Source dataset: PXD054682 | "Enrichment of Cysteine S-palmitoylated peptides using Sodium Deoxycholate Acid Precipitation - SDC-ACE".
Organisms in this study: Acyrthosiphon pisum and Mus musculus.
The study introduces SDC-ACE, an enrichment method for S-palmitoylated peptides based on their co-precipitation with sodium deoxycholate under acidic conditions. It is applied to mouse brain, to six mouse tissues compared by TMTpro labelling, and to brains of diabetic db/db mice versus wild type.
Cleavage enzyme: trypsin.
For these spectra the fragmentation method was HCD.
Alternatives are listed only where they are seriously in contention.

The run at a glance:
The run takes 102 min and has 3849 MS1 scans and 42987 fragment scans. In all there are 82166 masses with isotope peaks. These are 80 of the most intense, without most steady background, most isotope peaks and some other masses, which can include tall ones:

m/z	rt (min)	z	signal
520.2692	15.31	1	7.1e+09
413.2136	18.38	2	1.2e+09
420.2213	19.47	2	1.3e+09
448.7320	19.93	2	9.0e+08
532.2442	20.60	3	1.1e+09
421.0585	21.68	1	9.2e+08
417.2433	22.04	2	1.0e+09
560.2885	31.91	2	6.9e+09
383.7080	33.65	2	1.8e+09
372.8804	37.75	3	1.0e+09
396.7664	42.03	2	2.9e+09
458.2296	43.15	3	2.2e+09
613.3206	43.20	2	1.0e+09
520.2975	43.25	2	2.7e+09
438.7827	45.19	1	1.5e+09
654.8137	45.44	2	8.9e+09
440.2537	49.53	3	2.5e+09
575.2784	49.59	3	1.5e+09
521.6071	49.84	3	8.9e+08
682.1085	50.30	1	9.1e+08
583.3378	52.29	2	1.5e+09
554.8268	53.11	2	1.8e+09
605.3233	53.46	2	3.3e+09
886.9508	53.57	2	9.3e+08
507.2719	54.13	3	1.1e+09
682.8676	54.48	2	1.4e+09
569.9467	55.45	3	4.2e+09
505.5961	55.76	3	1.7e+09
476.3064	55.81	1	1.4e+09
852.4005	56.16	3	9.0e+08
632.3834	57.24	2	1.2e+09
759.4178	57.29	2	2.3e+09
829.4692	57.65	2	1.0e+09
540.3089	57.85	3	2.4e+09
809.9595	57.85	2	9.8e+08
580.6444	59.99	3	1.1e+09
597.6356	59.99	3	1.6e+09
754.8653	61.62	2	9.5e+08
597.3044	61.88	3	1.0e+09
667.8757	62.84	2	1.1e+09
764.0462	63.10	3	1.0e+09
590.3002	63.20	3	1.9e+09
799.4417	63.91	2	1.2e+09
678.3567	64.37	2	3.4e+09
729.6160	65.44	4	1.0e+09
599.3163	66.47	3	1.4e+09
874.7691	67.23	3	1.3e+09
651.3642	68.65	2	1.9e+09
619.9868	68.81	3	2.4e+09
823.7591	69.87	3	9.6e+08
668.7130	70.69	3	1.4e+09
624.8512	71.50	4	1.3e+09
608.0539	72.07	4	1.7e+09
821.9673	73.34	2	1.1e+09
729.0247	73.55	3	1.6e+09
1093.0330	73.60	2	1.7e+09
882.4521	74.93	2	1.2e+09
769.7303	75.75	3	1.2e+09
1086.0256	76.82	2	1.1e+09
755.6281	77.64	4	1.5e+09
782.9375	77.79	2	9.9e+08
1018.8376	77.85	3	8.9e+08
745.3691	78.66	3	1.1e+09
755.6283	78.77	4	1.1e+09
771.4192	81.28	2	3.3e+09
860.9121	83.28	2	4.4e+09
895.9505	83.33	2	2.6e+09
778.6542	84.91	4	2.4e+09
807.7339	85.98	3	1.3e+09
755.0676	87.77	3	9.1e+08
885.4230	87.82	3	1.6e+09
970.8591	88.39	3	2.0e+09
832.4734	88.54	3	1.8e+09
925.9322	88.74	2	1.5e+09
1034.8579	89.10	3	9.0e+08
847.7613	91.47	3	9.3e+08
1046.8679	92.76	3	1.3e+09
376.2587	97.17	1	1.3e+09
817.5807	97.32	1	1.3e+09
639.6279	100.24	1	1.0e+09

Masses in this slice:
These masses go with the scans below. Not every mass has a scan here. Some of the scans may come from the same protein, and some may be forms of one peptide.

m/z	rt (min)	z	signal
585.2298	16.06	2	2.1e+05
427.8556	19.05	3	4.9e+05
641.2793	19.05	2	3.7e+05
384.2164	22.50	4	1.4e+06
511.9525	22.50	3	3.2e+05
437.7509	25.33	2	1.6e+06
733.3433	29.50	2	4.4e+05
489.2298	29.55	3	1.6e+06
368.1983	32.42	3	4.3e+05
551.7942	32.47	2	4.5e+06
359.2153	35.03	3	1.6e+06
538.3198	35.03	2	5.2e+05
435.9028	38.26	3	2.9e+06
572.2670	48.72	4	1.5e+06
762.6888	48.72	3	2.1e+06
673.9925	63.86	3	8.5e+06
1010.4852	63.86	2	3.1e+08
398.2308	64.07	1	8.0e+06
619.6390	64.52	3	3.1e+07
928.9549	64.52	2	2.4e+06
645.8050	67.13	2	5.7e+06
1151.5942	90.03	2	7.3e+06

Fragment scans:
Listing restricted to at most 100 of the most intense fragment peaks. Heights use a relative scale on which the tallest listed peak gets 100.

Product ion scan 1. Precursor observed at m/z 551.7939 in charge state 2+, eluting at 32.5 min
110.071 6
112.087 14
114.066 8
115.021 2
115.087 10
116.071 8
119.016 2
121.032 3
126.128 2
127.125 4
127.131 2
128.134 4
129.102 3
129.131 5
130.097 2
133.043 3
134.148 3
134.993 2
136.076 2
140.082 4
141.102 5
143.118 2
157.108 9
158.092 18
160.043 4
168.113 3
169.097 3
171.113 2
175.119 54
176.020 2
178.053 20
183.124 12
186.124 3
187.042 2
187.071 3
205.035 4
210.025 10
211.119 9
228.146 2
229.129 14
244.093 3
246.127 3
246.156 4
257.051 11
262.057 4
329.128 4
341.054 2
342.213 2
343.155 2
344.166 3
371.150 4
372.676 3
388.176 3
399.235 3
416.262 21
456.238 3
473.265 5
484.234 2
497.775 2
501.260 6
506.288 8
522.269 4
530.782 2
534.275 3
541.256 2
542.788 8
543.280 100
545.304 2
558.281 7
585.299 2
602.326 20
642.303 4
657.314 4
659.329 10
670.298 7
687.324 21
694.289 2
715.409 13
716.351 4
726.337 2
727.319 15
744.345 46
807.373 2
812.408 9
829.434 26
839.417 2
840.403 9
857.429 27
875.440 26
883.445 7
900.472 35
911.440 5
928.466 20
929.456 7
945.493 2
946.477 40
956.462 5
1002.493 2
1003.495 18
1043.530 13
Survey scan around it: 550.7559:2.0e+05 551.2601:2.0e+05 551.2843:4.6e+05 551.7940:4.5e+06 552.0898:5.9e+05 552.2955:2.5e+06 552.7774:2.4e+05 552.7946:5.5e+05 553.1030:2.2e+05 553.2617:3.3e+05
Likeliest peptide: RAC[Carbamidomethyl]IGEGLAR
Match probability: 0.99
Peak identities:
- 112.087: immonium R-NH3
- 133.043: immonium C(cam)
- 143.118: int(IG-CO)
- 157.108: y1-H2O
- 158.092: y1-NH3
- 171.113: int(IG)
- 175.119: y1
- 187.071: int(GE)
- 211.119: b2-NH3
- 228.146: b2
- 229.129: y2-NH3
- 244.093: int(GEG)
- 246.156: y2
- 342.213: y3-NH3
- 344.166: b6²⁺
- 371.150: b3-NH3
- 372.676: b7²⁺
- 388.176: b3
- 399.235: y4-NH3
- 416.262: y4
- 473.265: a4
- 484.234: b4-NH3
- 501.260: b4
- 541.256: b5-NH3
- 542.788: prec-H2O²⁺
- 543.280: prec-NH3²⁺
- 545.304: y5
- 558.281: b5
- 585.299: y6-NH3
- 602.326: y6
- 659.329: a6
- 670.298: b6-NH3
- 687.324: b6
- 715.409: y7
- 716.351: a7
- 726.337: b7-H2O
- 727.319: b7-NH3
- 744.345: b7
- 829.434: a8
- 839.417: b8-H2O
- 840.403: b8-NH3
- 857.429: b8
- 875.440: y8
- 900.472: a9
- 911.440: b9-NH3
- 928.466: b9
- 929.456: y9-NH3
- 946.477: y9

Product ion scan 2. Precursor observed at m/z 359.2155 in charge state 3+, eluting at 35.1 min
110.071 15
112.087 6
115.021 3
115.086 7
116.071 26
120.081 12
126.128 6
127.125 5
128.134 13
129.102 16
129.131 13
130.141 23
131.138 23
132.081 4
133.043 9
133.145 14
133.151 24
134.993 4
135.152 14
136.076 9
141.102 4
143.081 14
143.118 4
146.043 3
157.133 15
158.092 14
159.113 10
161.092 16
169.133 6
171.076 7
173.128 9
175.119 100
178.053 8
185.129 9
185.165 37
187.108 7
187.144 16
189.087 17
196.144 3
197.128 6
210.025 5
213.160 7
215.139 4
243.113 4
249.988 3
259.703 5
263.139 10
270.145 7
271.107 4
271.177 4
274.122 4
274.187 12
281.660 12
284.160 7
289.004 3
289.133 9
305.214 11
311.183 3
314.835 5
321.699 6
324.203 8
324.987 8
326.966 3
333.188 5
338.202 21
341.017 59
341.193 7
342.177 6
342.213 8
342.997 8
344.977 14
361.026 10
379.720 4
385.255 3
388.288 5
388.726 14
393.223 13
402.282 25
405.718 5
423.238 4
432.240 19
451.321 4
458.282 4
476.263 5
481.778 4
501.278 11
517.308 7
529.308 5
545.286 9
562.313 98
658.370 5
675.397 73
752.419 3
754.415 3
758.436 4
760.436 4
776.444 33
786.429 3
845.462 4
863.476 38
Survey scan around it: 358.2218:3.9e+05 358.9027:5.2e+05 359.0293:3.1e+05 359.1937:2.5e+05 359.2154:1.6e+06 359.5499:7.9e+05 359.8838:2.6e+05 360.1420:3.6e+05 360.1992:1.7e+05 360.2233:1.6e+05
Likeliest peptide: IVSTLC[Carbamidomethyl]KVR
Match probability: 0.99
Peak identities:
- 112.087: immonium R-NH3
- 133.043: immonium C(cam)
- 158.092: y1-NH3
- 159.113: int(VS-CO)
- 161.092: int(ST-CO)
- 171.076: int(ST-H2O)
- 175.119: y1
- 185.165: a2
- 187.108: int(VS)
- 187.144: int(TL-CO)
- 189.087: int(ST)
- 197.128: int(TL-H2O)
- 213.160: b2
- 215.139: int(TL)
- 274.122: int(LC[Carbamidomethyl])
- 274.187: y2
- 281.660: y4²⁺
- 289.133: int(C[Carbamidomethyl]K)
- 338.202: y5²⁺
- 379.720: y6-H2O²⁺
- 385.255: y3-NH3
- 388.726: y6²⁺
- 402.282: y3
- 423.238: y7-H2O²⁺
- 432.240: y7²⁺
- 481.778: y8²⁺
- 545.286: y4-NH3
- 562.313: y4
- 658.370: y5-NH3
- 675.397: y5
- 758.436: y6-H2O
- 776.444: y6
- 845.462: y7-H2O
- 863.476: y7

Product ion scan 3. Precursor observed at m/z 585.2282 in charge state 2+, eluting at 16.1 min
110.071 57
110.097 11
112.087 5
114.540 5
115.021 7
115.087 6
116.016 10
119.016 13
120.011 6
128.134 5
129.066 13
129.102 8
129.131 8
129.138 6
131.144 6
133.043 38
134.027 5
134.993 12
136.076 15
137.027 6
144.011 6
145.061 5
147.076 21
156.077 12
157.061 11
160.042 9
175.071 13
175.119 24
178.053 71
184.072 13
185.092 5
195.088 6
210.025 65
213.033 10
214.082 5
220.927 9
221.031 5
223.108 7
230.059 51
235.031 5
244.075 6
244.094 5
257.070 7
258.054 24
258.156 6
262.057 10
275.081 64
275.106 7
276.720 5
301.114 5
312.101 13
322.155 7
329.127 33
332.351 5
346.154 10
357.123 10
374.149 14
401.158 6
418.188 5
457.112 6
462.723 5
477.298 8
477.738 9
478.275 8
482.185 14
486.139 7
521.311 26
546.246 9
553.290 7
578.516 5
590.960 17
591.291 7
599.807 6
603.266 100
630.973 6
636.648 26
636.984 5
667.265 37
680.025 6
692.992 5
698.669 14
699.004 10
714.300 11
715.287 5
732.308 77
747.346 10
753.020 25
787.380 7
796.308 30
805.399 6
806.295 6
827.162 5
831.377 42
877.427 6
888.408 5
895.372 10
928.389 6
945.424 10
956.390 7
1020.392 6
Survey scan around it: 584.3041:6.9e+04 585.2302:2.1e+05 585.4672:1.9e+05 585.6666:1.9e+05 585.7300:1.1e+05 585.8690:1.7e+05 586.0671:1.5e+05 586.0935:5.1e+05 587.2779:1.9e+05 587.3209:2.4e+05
Likeliest peptide: C[Carbamidomethyl]NVEGQC[Carbamidomethyl]M[Oxidation]R
Match probability: 0.99
Peak identities:
- 112.087: immonium R-NH3
- 133.043: a1
- 175.119: y1
- 257.070: b2-H2O
- 258.054: b2-NH3
- 258.156: y2-CH4SO
- 275.081: b2
- 322.155: y2
- 346.154: a3
- 357.123: b3-NH3
- 374.149: b3
- 418.188: y3-CH4SO
- 482.185: y3
- 546.246: y4-CH4SO
- 603.266: y5-CH4SO
- 667.265: y5
- 732.308: y6-CH4SO
- 796.308: y6
- 831.377: y7-CH4SO
- 895.372: y7
- 945.424: y8-CH4SO

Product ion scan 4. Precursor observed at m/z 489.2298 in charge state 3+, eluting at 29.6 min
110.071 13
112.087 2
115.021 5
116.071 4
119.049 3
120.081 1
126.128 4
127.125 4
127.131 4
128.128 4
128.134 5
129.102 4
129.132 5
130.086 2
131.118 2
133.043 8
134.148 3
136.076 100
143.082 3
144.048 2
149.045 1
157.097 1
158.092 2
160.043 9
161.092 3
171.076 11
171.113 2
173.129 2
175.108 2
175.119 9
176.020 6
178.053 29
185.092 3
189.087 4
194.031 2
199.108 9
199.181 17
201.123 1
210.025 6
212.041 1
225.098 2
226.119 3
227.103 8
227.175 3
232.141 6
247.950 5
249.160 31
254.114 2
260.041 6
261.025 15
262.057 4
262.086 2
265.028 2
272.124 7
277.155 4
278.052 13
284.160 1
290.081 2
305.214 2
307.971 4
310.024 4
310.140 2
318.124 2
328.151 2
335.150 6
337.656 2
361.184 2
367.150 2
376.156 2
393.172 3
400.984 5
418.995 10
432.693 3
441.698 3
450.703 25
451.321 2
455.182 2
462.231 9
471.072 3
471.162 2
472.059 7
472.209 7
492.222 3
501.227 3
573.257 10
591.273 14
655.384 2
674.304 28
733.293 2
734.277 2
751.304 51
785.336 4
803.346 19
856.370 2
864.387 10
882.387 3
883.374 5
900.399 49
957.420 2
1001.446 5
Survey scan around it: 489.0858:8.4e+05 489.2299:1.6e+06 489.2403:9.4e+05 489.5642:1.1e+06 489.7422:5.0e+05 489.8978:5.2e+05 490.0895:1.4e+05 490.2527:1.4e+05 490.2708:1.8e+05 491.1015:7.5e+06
Likeliest peptide: YLSTTPETTHC[Carbamidomethyl]R
Match probability: 0.99
Peak identities:
- 110.071: immonium H
- 112.087: immonium R-NH3
- 133.043: immonium C(cam)
- 136.076: immonium Y
- 158.092: y1-NH3
- 161.092: int(ST-CO)
- 171.076: int(ST-H2O)
- 171.113: int(TP-CO)
- 173.129: int(LS-CO)
- 175.119: y1
- 189.087: int(ST)
- 199.108: int(TP)
- 201.123: int(LS)
- 227.103: int(PE)
- 249.160: a2
- 277.155: b2
- 310.140: int(TPE-H2O)
- 318.124: y2-NH3
- 328.151: int(TPE)
- 335.150: y2
- 337.656: y5²⁺
- 393.172: y6-H2O²⁺
- 441.698: y7-H2O²⁺
- 450.703: y7²⁺
- 455.182: y3-NH3
- 472.209: y3
- 492.222: y8-H2O²⁺
- 501.227: y8²⁺
- 573.257: y4
- 674.304: y5
- 785.336: y6-H2O
- 803.346: y6
- 882.387: y7-H2O
- 883.374: y7-NH3
- 900.399: y7
- 1001.446: y8
Likely interfering peptide: LLC[Carbamidomethyl]ETEGR, charge 2, m/z 489.24; its peaks: b2 227.175, y2 232.141, y3 361.184, y4 462.231, y5 591.273, y6 751.304, y7 864.387

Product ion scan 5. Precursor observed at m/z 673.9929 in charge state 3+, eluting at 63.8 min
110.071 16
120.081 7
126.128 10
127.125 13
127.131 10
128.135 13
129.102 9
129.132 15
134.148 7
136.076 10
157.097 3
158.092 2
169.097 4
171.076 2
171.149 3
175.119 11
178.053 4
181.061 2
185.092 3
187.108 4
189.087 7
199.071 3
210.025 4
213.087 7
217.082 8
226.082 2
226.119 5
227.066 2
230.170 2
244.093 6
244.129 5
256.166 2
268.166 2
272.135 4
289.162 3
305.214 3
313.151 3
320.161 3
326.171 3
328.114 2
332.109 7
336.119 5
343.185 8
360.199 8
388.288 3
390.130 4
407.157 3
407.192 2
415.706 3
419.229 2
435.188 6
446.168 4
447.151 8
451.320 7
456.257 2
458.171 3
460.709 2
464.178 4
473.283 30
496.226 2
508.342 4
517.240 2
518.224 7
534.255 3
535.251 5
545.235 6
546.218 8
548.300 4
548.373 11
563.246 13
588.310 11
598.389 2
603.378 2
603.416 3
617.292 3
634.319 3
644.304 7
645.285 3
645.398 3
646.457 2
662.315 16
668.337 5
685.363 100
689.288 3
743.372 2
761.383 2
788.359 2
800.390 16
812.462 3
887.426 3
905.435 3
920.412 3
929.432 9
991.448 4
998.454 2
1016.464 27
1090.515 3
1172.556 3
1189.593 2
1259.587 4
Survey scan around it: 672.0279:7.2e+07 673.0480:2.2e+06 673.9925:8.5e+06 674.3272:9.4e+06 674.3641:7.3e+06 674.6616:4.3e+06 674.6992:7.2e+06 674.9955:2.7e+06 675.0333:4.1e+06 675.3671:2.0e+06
Likeliest peptide: QDYGVVVSGVSEDPDLANR
Match probability: 0.99
Peak identities:
- 129.102: int(GV-CO)
- 136.076: immonium Y
- 157.097: int(GV)
- 158.092: y1-NH3
- 169.097: int(VS-H2O)
- 175.119: y1
- 185.092: int(DP-CO)
- 187.108: int(VS)
- 189.087: int(SE-CO)
- 199.071: int(SE-H2O)
- 213.087: int(DP)
- 217.082: int(SE)
- 226.082: b2-H2O
- 226.119: int(VSG-H2O)
- 227.066: b2-NH3
- 244.093: b2
- 244.129: int(VSG)
- 256.166: int(GVV)
- 272.135: y2-NH3
- 289.162: y2
- 320.161: int(YGV)
- 326.171: int(PDL)
- 328.114: int(DPD)
- 332.109: int(SED)
- 336.119: int(DYG)
- 343.185: y6²⁺
- 360.199: y3
- 390.130: b3-NH3
- 407.157: b3
- 419.229: int(YGVV)
- 435.188: int(DYGV)
- 446.168: b4-H2O
- 447.151: b4-NH3
- 456.257: y4-NH3
- 464.178: b4
- 473.283: y4
- 535.251: a5
- 545.235: b5-H2O
- 546.218: b5-NH3
- 563.246: b5
- 588.310: y5
- 634.319: a6
- 644.304: b6-H2O
- 645.285: b6-NH3
- 662.315: b6
- 668.337: y6-NH3
- 685.363: y6
- 743.372: b7-H2O
- 761.383: b7
- 800.390: y7
- 887.426: b9-H2O
- 905.435: b9
- 929.432: y8
- 998.454: y9-H2O
- 1016.464: y9
- 1172.556: y11
- 1259.587: y12

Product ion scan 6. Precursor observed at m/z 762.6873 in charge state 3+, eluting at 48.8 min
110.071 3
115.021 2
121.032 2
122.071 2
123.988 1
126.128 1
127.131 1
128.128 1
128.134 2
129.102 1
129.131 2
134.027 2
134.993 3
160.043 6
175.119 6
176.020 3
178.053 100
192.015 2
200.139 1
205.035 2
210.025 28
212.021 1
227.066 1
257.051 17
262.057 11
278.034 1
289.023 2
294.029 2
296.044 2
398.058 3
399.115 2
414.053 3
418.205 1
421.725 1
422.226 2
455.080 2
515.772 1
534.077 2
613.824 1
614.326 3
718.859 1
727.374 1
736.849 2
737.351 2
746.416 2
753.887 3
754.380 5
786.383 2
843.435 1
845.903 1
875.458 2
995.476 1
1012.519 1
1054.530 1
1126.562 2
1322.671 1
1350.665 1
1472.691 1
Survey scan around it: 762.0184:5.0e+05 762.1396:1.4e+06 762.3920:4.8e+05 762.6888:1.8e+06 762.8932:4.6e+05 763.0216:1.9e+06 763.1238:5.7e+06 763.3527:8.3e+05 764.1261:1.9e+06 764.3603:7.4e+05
Likeliest peptide: EDDGANIVC[Carbamidomethyl]SVNHESLKGADR
Match probability: 0.90
Peak identities:
- 110.071: immonium H
- 175.119: y1
- 227.066: b2-H2O
- 399.115: b4-H2O
- 418.205: y4
- 736.849: y13²⁺
- 737.351: y13²⁺ isotope
- 746.416: y7
- 786.383: y14²⁺
- 875.458: y8
- 1012.519: y9
- 1126.562: y10
- 1472.691: y13

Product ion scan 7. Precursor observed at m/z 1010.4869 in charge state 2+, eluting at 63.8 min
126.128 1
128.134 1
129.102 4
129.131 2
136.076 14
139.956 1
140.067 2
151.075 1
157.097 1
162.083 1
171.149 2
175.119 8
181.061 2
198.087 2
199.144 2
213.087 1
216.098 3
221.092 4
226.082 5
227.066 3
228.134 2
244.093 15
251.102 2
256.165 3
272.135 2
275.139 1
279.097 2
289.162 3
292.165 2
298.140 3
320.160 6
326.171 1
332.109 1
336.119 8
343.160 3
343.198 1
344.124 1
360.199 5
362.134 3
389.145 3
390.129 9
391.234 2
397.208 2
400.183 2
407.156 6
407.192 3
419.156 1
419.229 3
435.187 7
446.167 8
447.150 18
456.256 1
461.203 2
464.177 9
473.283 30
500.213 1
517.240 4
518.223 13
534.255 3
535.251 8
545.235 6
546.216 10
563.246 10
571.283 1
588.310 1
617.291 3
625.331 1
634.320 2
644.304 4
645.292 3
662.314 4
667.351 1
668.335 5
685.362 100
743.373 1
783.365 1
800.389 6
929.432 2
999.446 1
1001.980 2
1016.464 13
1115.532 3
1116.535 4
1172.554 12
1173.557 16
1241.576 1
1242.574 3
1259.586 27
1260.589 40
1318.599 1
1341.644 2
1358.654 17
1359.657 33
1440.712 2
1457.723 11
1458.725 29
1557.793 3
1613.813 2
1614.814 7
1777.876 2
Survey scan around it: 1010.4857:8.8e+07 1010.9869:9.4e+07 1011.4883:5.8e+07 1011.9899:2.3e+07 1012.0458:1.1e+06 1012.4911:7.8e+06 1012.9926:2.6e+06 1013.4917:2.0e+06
Same neutral mass as scan 5, in a different charge state and at about the same time. Shared peaks include that scan's y4, y5, y6, y7, y8, y9, y11 and y12.
Likeliest peptide: QDYGVVVSGVSEDPDLANR
Match probability: 0.99
Peak identities:
- 129.102: int(GV-CO)
- 136.076: immonium Y
- 157.097: int(GV)
- 171.149: int(VV-CO)
- 175.119: y1
- 199.144: int(VV)
- 213.087: int(DP)
- 216.098: a2
- 221.092: int(YG)
- 226.082: b2-H2O
- 227.066: b2-NH3
- 244.093: b2
- 251.102: int(DY-CO)
- 256.165: int(GVV)
- 272.135: y2-NH3
- 279.097: int(DY)
- 289.162: y2
- 320.160: int(YGV)
- 326.171: int(PDL)
- 332.109: int(SED)
- 336.119: int(DYG)
- 343.198: int(VVSG)
- 360.199: y3
- 389.145: b3-H2O
- 390.129: b3-NH3
- 397.208: int(PDLA)
- 407.156: b3
- 419.229: int(YGVV)
- 435.187: int(DYGV)
- 446.167: b4-H2O
- 447.150: b4-NH3
- 456.256: y4-NH3
- 464.177: b4
- 473.283: y4
- 535.251: a5
- 545.235: b5-H2O
- 546.216: b5-NH3
- 563.246: b5
- 571.283: y5-NH3
- 588.310: y5
- 634.320: a6
- 644.304: b6-H2O
- 645.292: b6-NH3
- 662.314: b6
- 667.351: y6-H2O
- 668.335: y6-NH3
- 685.362: y6
- 743.373: b7-H2O
- 783.365: y7-NH3
- 800.389: y7
- 929.432: y8
- 999.446: y9-NH3
- 1001.980: prec-NH3²⁺
- 1016.464: y9
- 1115.532: y10
- 1116.535: y10 isotope
- 1172.554: y11
- 1173.557: y11 isotope
- 1241.576: y12-H2O
- 1259.586: y12
- 1260.589: y12 isotope
- 1358.654: y13
- 1457.723: y14
- 1613.813: y16

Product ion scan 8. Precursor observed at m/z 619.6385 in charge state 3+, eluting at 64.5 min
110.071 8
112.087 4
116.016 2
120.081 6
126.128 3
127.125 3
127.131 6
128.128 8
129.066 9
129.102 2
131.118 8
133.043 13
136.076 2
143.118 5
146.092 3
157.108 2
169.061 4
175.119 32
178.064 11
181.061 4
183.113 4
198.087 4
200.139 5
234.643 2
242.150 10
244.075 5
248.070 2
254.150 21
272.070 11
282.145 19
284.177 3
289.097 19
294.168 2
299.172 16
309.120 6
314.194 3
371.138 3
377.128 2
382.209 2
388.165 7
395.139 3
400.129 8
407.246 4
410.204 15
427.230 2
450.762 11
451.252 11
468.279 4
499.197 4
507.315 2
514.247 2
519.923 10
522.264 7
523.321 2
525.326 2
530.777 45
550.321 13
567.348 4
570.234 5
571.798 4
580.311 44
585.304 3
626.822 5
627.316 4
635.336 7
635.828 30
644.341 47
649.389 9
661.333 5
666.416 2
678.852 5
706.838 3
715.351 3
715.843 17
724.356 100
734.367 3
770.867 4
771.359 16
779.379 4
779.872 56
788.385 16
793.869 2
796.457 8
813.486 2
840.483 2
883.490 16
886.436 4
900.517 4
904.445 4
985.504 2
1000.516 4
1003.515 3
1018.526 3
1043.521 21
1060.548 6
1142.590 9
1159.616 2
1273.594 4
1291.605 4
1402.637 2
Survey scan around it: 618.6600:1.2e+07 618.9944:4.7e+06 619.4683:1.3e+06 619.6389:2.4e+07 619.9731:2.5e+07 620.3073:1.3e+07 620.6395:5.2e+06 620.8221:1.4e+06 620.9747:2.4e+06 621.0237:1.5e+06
Likeliest peptide: [Gln->pyro-Glu]-QGLQC[Carbamidomethyl]QVC[Carbamidomethyl]SFVVHRR
Match probability: 0.99
Peak identities:
- 110.071: immonium H
- 112.087: immonium R-NH3
- 120.081: immonium F
- 133.043: immonium C(cam)
- 157.108: y1-H2O
- 169.061: b2
- 175.119: y1
- 234.643: y3²⁺
- 242.150: int(LQ)
- 248.070: int(C[Carbamidomethyl]S)
- 254.150: a3
- 282.145: b3
- 284.177: y4²⁺
- 289.097: int(QC[Carbamidomethyl])
- 294.168: int(HR)
- 299.172: int(GLQ)
- 314.194: y2-NH3
- 377.128: int(C[Carbamidomethyl]SF-H2O)
- 382.209: a4
- 388.165: int(C[Carbamidomethyl]QV)
- 395.139: int(C[Carbamidomethyl]SF)
- 407.246: y6²⁺
- 410.204: b4
- 450.762: y7²⁺
- 451.252: y3-NH3
- 468.279: y3
- 522.264: y8-NH3²⁺
- 530.777: y8²⁺
- 550.321: y4-NH3
- 567.348: y4
- 570.234: b5
- 571.798: y9-NH3²⁺
- 580.311: y9²⁺
- 635.336: y10-H2O²⁺
- 635.828: y10-NH3²⁺
- 644.341: y10²⁺
- 649.389: y5-NH3
- 666.416: y5
- 715.351: y11-H2O²⁺
- 715.843: y11-NH3²⁺
- 724.356: y11²⁺
- 779.379: y12-H2O²⁺
- 779.872: y12-NH3²⁺
- 788.385: y12²⁺
- 796.457: y6-NH3
- 813.486: y6
- 883.490: y7-NH3
- 900.517: y7
- 1043.521: y8-NH3
- 1060.548: y8
- 1142.590: y9-NH3
- 1159.616: y9

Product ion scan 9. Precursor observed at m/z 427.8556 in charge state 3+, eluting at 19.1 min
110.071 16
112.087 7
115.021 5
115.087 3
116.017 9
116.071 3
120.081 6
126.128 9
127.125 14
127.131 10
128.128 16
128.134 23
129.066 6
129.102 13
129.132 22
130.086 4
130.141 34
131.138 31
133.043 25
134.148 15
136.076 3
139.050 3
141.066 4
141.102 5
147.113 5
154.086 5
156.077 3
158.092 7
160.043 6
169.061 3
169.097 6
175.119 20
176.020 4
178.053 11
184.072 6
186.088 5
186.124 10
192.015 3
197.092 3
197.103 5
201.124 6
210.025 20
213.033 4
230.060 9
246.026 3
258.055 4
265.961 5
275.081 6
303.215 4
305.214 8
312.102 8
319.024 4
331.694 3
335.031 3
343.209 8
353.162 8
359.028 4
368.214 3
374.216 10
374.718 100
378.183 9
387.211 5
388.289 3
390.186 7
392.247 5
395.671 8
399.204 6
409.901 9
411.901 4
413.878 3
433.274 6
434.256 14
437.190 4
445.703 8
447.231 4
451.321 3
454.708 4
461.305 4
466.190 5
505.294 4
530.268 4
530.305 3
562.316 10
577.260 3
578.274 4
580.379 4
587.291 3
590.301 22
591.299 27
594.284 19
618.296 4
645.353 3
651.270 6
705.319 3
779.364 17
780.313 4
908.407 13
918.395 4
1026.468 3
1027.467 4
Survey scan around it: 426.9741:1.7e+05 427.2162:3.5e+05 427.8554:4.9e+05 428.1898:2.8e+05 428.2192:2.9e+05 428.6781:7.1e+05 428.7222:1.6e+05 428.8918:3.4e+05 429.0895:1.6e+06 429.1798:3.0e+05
Compared with scan 3, this peptide measures about 112.10 Da heavier. Recurring here: scan 3's b2. Moved by the same mass: that scan's y2 to 434.256 (y3 here), y3 to 594.284 (y4 here), y5 to 779.364 (y6 here), y6 to 908.407 (y7 here).
Likeliest peptide: C[Carbamidomethyl]NVEGQC[Carbamidomethyl]MRK
Match probability: 0.99
Peak identities:
- 112.087: immonium R-NH3
- 129.102: y1-H2O
- 130.086: y1-NH3
- 133.043: a1
- 147.113: y1
- 258.055: b2-NH3
- 275.081: b2
- 303.215: y2
- 353.162: y5-NH3²⁺
- 390.186: y6²⁺
- 434.256: y3
- 445.703: y7-H2O²⁺
- 454.708: y7²⁺
- 577.260: y4-NH3
- 594.284: y4
- 705.319: y5-NH3
- 779.364: y6
- 908.407: y7

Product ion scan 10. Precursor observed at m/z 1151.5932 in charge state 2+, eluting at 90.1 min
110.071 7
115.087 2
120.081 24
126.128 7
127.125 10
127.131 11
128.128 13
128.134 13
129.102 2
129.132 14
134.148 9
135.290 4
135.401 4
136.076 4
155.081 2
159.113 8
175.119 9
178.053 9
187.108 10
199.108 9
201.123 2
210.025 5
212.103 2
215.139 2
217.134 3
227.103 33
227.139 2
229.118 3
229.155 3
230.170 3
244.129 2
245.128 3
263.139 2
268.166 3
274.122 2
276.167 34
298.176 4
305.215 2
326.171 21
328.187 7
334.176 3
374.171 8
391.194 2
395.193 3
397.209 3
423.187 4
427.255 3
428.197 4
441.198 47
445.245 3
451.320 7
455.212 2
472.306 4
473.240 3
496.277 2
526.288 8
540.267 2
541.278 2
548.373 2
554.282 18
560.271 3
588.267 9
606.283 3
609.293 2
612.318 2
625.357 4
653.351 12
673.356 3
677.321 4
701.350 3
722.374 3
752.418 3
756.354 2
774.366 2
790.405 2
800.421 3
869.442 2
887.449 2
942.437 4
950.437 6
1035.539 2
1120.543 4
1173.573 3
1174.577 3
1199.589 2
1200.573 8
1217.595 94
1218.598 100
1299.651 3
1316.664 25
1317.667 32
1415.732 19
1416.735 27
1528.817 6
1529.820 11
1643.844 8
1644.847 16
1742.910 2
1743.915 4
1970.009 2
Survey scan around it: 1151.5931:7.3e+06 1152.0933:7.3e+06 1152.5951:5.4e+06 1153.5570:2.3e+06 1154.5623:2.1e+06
Likeliest peptide: SVFPEVDIVVPGIC[Carbamidomethyl]IANTDTR
Match probability: 0.99
Peak identities:
- 120.081: immonium F
- 159.113: a2
- 175.119: y1
- 187.108: b2
- 268.166: int(PGI)
- 276.167: y2
- 326.171: int(PEV)
- 328.187: int(VDI)
- 334.176: b3
- 374.171: y3-NH3
- 391.194: y3
- 427.255: int(VDIV)
- 428.197: int(PGIC[Carbamidomethyl])
- 441.198: int(PEVD)
- 473.240: int(VFPE)
- 541.278: int(PGIC[Carbamidomethyl]I)
- 554.282: int(PEVDI)
- 560.271: b5
- 606.283: y5
- 612.318: int(PGIC[Carbamidomethyl]IA)
- 653.351: int(PEVDIV)
- 677.321: y6
- 756.354: b7-H2O
- 774.366: b7
- 790.405: y7
- 869.442: b8-H2O
- 887.449: b8
- 950.437: y8
- 1120.543: y10
- 1199.589: y11-H2O
- 1200.573: y11-NH3
- 1217.595: y11
- 1218.598: y11 isotope
- 1316.664: y12
- 1317.667: y12 isotope
- 1415.732: y13
- 1416.735: y13 isotope
- 1528.817: y14
- 1643.844: y15
- 1644.847: y15 isotope
- 1742.910: y16

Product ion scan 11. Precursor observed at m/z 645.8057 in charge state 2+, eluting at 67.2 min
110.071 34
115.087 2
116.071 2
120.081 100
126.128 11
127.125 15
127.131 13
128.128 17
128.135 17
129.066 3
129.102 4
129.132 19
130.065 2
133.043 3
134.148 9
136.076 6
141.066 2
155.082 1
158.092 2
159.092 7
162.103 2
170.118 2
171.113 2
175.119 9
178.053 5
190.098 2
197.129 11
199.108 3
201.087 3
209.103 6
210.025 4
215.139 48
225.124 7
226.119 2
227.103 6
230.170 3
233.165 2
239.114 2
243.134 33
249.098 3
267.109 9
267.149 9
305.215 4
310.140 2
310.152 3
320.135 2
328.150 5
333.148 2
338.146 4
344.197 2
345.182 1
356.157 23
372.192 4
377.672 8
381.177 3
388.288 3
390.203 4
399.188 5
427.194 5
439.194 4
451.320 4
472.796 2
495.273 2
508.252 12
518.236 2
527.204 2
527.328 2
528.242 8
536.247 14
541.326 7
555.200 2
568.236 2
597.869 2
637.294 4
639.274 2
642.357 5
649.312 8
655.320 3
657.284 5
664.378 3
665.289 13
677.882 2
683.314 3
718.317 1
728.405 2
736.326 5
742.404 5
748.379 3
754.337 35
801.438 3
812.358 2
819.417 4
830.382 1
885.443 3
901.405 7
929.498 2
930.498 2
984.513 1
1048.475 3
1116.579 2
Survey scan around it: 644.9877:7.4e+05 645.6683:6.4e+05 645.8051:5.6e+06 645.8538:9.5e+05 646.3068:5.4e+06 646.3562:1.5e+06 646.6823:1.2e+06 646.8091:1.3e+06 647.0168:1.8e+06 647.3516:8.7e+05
Likeliest peptide: ELFFPETAHEA
Match probability: 0.95
Peak identities:
- 110.071: immonium H
- 120.081: immonium F
- 199.108: int(PE-CO)
- 201.087: y2-H2O
- 209.103: int(AH)
- 215.139: a2
- 225.124: b2-H2O
- 227.103: int(PE)
- 239.114: int(HE-CO)
- 243.134: b2
- 249.098: int(HE-H2O)
- 267.109: int(HE)
- 310.140: int(PET-H2O)
- 310.152: int(TAH)
- 328.150: int(PET)
- 338.146: y3-H2O
- 356.157: y3
- 372.192: b3-H2O
- 377.672: y7²⁺
- 390.203: b3
- 399.188: int(PETA)
- 427.194: y4
- 439.194: int(ETAH)
- 528.242: y5
- 536.247: int(PETAH)
- 637.294: prec-NH3²⁺
- 639.274: y6-H2O
- 657.284: y6
- 665.289: int(PETAHE)
- 736.326: y7-H2O
- 754.337: y7
- 901.405: y8
- 1048.475: y9

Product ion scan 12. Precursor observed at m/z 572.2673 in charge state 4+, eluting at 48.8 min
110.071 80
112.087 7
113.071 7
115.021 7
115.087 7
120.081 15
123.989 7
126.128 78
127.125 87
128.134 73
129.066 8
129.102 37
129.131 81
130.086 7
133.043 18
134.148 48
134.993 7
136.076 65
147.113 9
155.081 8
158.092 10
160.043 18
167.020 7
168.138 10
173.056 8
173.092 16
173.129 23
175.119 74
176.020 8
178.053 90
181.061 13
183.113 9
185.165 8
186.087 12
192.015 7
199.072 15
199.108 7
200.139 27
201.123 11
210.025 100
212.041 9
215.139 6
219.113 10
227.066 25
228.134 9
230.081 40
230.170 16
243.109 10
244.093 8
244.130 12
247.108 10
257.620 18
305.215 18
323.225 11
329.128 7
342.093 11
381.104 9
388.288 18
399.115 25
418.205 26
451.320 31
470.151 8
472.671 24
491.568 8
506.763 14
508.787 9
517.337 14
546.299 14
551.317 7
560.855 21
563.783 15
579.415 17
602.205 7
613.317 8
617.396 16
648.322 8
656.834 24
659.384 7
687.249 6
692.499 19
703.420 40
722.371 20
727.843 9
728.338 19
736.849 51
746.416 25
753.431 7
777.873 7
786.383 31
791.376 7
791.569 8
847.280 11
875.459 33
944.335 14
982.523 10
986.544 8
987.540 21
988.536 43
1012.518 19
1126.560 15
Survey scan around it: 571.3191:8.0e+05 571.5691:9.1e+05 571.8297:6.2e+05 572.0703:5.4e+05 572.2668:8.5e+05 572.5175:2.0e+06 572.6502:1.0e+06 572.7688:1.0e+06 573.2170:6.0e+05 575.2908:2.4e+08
Same neutral mass as scan 6, in a different charge state and at about the same time. The peaks in common include scan 6's y1, y4, y7, y8, y9, y10, y13²⁺ and y14²⁺.
Likeliest peptide: EDDGANIVC[Carbamidomethyl]SVNHESLKGADR
Match probability: 0.99
Peak identities:
- 110.071: immonium H
- 112.087: immonium R-NH3
- 133.043: immonium C(cam)
- 158.092: y1-NH3
- 175.119: y1
- 227.066: b2-H2O
- 243.109: int(GAN)
- 244.093: int(DGA)
- 342.093: b3-H2O
- 399.115: b4-H2O
- 418.205: y4
- 470.151: b5-H2O
- 491.568: y13³⁺
- 506.763: y9²⁺
- 546.299: y5
- 563.783: y10²⁺
- 602.205: b6
- 613.317: y11²⁺
- 648.322: y12-NH3²⁺
- 656.834: y12²⁺
- 659.384: y6
- 727.843: y13-H2O²⁺
- 728.338: y13-NH3²⁺
- 736.849: y13²⁺
- 746.416: y7
- 777.873: y14-NH3²⁺
- 786.383: y14²⁺
- 875.459: y8
- 1012.518: y9
- 1126.560: y10

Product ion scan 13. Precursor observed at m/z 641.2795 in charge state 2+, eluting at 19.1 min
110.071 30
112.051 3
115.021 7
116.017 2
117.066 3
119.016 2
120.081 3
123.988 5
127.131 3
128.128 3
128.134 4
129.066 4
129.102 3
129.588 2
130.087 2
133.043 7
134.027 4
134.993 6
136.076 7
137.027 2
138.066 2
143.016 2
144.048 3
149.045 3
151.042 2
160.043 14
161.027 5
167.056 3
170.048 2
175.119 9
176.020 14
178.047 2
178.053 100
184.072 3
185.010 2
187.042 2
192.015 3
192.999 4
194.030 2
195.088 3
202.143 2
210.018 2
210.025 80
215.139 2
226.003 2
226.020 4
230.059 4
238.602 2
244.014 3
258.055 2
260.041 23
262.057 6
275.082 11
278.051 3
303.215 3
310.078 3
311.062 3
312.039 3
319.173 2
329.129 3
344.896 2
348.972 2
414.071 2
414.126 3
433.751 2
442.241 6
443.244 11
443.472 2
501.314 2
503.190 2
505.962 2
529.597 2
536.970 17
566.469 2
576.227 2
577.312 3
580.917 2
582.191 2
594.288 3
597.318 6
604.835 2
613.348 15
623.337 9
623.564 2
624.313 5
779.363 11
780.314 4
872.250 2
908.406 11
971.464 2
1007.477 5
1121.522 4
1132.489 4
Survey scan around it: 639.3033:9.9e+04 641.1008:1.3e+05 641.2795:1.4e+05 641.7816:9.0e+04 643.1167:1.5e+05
The same neutral mass as scan 9, in a different charge state and at about the same time. The peaks in common include that scan's b2, y2, y4, y6 and y7.
Likeliest peptide: C[Carbamidomethyl]NVEGQC[Carbamidomethyl]MRK
Match probability: 0.90
Peak identities:
- 129.102: y1-H2O
- 130.087: y1-NH3
- 133.043: a1
- 258.055: b2-NH3
- 275.082: b2
- 303.215: y2
- 503.190: b4
- 594.288: y4
- 779.363: y6
- 908.406: y7
- 1007.477: y8
- 1121.522: y9

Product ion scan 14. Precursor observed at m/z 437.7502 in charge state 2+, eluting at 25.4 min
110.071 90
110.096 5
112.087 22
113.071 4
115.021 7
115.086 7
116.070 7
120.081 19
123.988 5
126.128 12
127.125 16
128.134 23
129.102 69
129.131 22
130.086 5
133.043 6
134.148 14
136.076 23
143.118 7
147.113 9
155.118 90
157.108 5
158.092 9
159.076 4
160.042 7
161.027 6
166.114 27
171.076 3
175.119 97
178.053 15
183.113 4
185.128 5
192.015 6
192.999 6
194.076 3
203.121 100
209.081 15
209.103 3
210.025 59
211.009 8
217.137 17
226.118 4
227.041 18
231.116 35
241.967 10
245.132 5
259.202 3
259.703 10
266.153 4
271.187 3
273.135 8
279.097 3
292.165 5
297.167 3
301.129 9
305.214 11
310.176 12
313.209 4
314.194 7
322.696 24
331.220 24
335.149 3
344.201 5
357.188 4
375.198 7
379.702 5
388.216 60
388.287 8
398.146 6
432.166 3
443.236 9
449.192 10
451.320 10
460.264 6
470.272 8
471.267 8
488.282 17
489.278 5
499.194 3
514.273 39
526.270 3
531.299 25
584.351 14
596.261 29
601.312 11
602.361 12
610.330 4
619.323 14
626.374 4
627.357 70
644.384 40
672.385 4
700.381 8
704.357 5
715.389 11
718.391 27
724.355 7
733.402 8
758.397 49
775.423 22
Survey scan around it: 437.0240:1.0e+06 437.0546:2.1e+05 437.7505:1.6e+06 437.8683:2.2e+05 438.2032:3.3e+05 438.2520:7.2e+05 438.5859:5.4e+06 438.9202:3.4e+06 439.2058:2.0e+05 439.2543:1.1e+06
Likeliest peptide: VMLAERR
Match probability: 0.95
Peak identities:
- 112.087: immonium R-NH3
- 157.108: y1-H2O
- 158.092: y1-NH3
- 175.119: y1
- 203.121: a2
- 231.116: b2
- 266.153: y4²⁺
- 313.209: y2-H2O
- 314.194: y2-NH3
- 322.696: y5²⁺
- 331.220: y2
- 344.201: b3
- 357.188: int(AER)
- 379.702: y6-NH3²⁺
- 388.216: y6²⁺
- 443.236: y3-NH3
- 460.264: y3
- 470.272: int(LAER)
- 514.273: y4-NH3
- 526.270: b5-H2O
- 531.299: y4
- 626.374: y5-H2O
- 627.357: y5-NH3
- 644.384: y5
- 672.385: a6
- 700.381: b6
- 758.397: y6-NH3
- 775.423: y6

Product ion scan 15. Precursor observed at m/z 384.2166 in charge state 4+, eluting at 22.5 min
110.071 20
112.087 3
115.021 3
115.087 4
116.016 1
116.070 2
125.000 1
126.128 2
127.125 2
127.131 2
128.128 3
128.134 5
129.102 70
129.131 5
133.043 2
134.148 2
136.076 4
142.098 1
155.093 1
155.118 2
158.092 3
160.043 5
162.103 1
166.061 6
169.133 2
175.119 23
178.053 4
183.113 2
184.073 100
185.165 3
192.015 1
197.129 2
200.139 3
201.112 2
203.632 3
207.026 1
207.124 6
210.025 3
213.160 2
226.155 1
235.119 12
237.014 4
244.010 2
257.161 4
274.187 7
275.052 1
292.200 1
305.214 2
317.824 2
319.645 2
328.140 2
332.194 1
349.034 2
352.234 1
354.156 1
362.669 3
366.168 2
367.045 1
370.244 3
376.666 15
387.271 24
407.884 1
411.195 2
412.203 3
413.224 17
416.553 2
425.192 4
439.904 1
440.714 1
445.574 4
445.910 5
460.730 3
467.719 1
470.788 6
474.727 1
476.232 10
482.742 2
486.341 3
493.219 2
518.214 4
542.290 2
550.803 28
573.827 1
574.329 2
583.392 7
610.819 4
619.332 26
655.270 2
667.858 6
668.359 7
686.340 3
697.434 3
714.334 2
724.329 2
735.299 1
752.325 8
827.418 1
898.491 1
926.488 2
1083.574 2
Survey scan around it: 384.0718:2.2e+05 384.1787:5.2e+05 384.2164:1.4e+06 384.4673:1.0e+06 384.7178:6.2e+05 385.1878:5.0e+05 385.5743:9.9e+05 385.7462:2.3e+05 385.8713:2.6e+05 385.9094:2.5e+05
Likeliest peptide: AKPHC[Carbamidomethyl]SRNPVLVR
Match probability: 0.99
Peak identities:
- 110.071: immonium H
- 112.087: immonium R-NH3
- 133.043: immonium C(cam)
- 158.092: y1-NH3
- 175.119: y1
- 183.113: b2-NH3
- 200.139: b2
- 257.161: y2-NH3
- 274.187: y2
- 292.200: y5²⁺
- 317.824: b8³⁺
- 370.244: y3-NH3
- 387.271: y3
- 413.224: y10³⁺
- 445.574: y11³⁺
- 445.910: y11³⁺ isotope
- 467.719: b8-NH3²⁺
- 470.788: y8²⁺
- 476.232: b8²⁺
- 486.341: y4
- 518.214: int(C[Carbamidomethyl]SRN)
- 542.290: y9-NH3²⁺
- 550.803: y9²⁺
- 583.392: y5
- 610.819: y10-NH3²⁺
- 619.332: y10²⁺
- 667.858: y11²⁺
- 668.359: y11²⁺ isotope
- 697.434: y6
- 752.325: int(PHC[Carbamidomethyl]SRN)
- 1083.574: y9-NH3

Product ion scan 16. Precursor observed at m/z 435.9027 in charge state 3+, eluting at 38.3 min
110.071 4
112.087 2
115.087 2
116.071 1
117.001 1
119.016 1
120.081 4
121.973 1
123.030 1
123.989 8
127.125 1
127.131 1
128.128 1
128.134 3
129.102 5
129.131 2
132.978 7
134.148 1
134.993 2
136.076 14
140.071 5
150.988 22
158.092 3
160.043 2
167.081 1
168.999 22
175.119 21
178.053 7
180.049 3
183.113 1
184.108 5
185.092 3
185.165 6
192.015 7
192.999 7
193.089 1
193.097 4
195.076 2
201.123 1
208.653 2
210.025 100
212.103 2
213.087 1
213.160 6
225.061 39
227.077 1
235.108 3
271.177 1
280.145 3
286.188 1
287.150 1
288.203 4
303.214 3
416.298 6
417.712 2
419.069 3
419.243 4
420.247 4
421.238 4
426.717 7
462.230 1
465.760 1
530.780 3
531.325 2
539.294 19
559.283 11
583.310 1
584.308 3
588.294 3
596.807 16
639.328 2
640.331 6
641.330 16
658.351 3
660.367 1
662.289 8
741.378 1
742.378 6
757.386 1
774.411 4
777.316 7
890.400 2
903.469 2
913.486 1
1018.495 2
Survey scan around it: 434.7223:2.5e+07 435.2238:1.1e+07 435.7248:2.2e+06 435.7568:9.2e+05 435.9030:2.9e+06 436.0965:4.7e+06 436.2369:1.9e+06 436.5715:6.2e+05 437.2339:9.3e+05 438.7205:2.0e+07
Likeliest peptide: IDFRNEDIKR
Match probability: 0.99
Peak identities:
- 112.087: immonium R-NH3
- 120.081: immonium F
- 158.092: y1-NH3
- 175.119: y1
- 201.123: a2
- 208.653: y3²⁺
- 286.188: y2-NH3
- 303.214: y2
- 416.298: y3
- 465.760: y7²⁺
- 530.780: y8-NH3²⁺
- 531.325: y4
- 539.294: y8²⁺
- 588.294: y9-NH3²⁺
- 596.807: y9²⁺
- 660.367: y5
- 757.386: y6-NH3
- 774.411: y6
- 890.400: b7
- 913.486: y7-NH3

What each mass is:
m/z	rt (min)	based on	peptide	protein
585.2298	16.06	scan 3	C[Carbamidomethyl]NVEGQC[Carbamidomethyl]M[Oxidation]R	Cdh16
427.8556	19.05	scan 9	C[Carbamidomethyl]NVEGQC[Carbamidomethyl]MRK	Cdh16
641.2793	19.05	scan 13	C[Carbamidomethyl]NVEGQC[Carbamidomethyl]MRK	Cdh16
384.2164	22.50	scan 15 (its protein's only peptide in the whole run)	AKPHC[Carbamidomethyl]SRNPVLVR	Rpl6 (rests on one peptide)
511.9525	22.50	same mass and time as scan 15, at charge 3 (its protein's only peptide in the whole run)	AKPHC[Carbamidomethyl]SRNPVLVR	Rpl6 (rests on one peptide)
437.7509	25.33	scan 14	VMLAERR	Prkcg
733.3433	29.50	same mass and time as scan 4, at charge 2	YLSTTPETTHC[Carbamidomethyl]R	Zbtb20
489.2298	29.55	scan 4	YLSTTPETTHC[Carbamidomethyl]R	Zbtb20
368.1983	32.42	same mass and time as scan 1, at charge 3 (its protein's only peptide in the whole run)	RAC[Carbamidomethyl]IGEGLAR	Cyp2c70 (rests on one peptide)
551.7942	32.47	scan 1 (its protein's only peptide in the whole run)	RAC[Carbamidomethyl]IGEGLAR	Cyp2c70 (rests on one peptide)
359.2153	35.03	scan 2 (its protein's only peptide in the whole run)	IVSTLC[Carbamidomethyl]KVR	Coq8a (rests on one peptide)
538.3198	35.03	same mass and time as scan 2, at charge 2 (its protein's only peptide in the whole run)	IVSTLC[Carbamidomethyl]KVR	Coq8a (rests on one peptide)
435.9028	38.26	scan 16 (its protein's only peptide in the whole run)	IDFRNEDIKR	Cog4 (rests on one peptide)
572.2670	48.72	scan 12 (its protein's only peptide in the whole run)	EDDGANIVC[Carbamidomethyl]SVNHESLKGADR	Cadm3 (rests on one peptide)
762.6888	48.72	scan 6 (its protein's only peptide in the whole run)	EDDGANIVC[Carbamidomethyl]SVNHESLKGADR	Cadm3 (rests on one peptide)
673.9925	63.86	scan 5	QDYGVVVSGVSEDPDLANR	Cdh16
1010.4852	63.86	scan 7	QDYGVVVSGVSEDPDLANR	Cdh16
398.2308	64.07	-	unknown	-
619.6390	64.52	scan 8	[Gln->pyro-Glu]-QGLQC[Carbamidomethyl]QVC[Carbamidomethyl]SFVVHRR	Prkcg
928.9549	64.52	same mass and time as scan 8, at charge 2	[Gln->pyro-Glu]-QGLQC[Carbamidomethyl]QVC[Carbamidomethyl]SFVVHRR	Prkcg
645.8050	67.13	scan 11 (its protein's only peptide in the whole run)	ELFFPETAHEA	Pmm1 (rests on one peptide)
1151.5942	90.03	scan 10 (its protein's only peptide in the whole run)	SVFPEVDIVVPGIC[Carbamidomethyl]IANTDTR	Pm20d1 (rests on one peptide)

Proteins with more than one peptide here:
- Scans 3, 5, 7, 9 and 13: 3 peptides of Cadherin-16 (Cdh16, O88338). These scans cover residues 682-700 and 766-775 of its 830 residues.
- Scans 8 and 14: 2 peptides of Protein kinase C gamma type (Prkcg, P63318). These scans cover residues 62-76 and 365-371 of its 697 residues.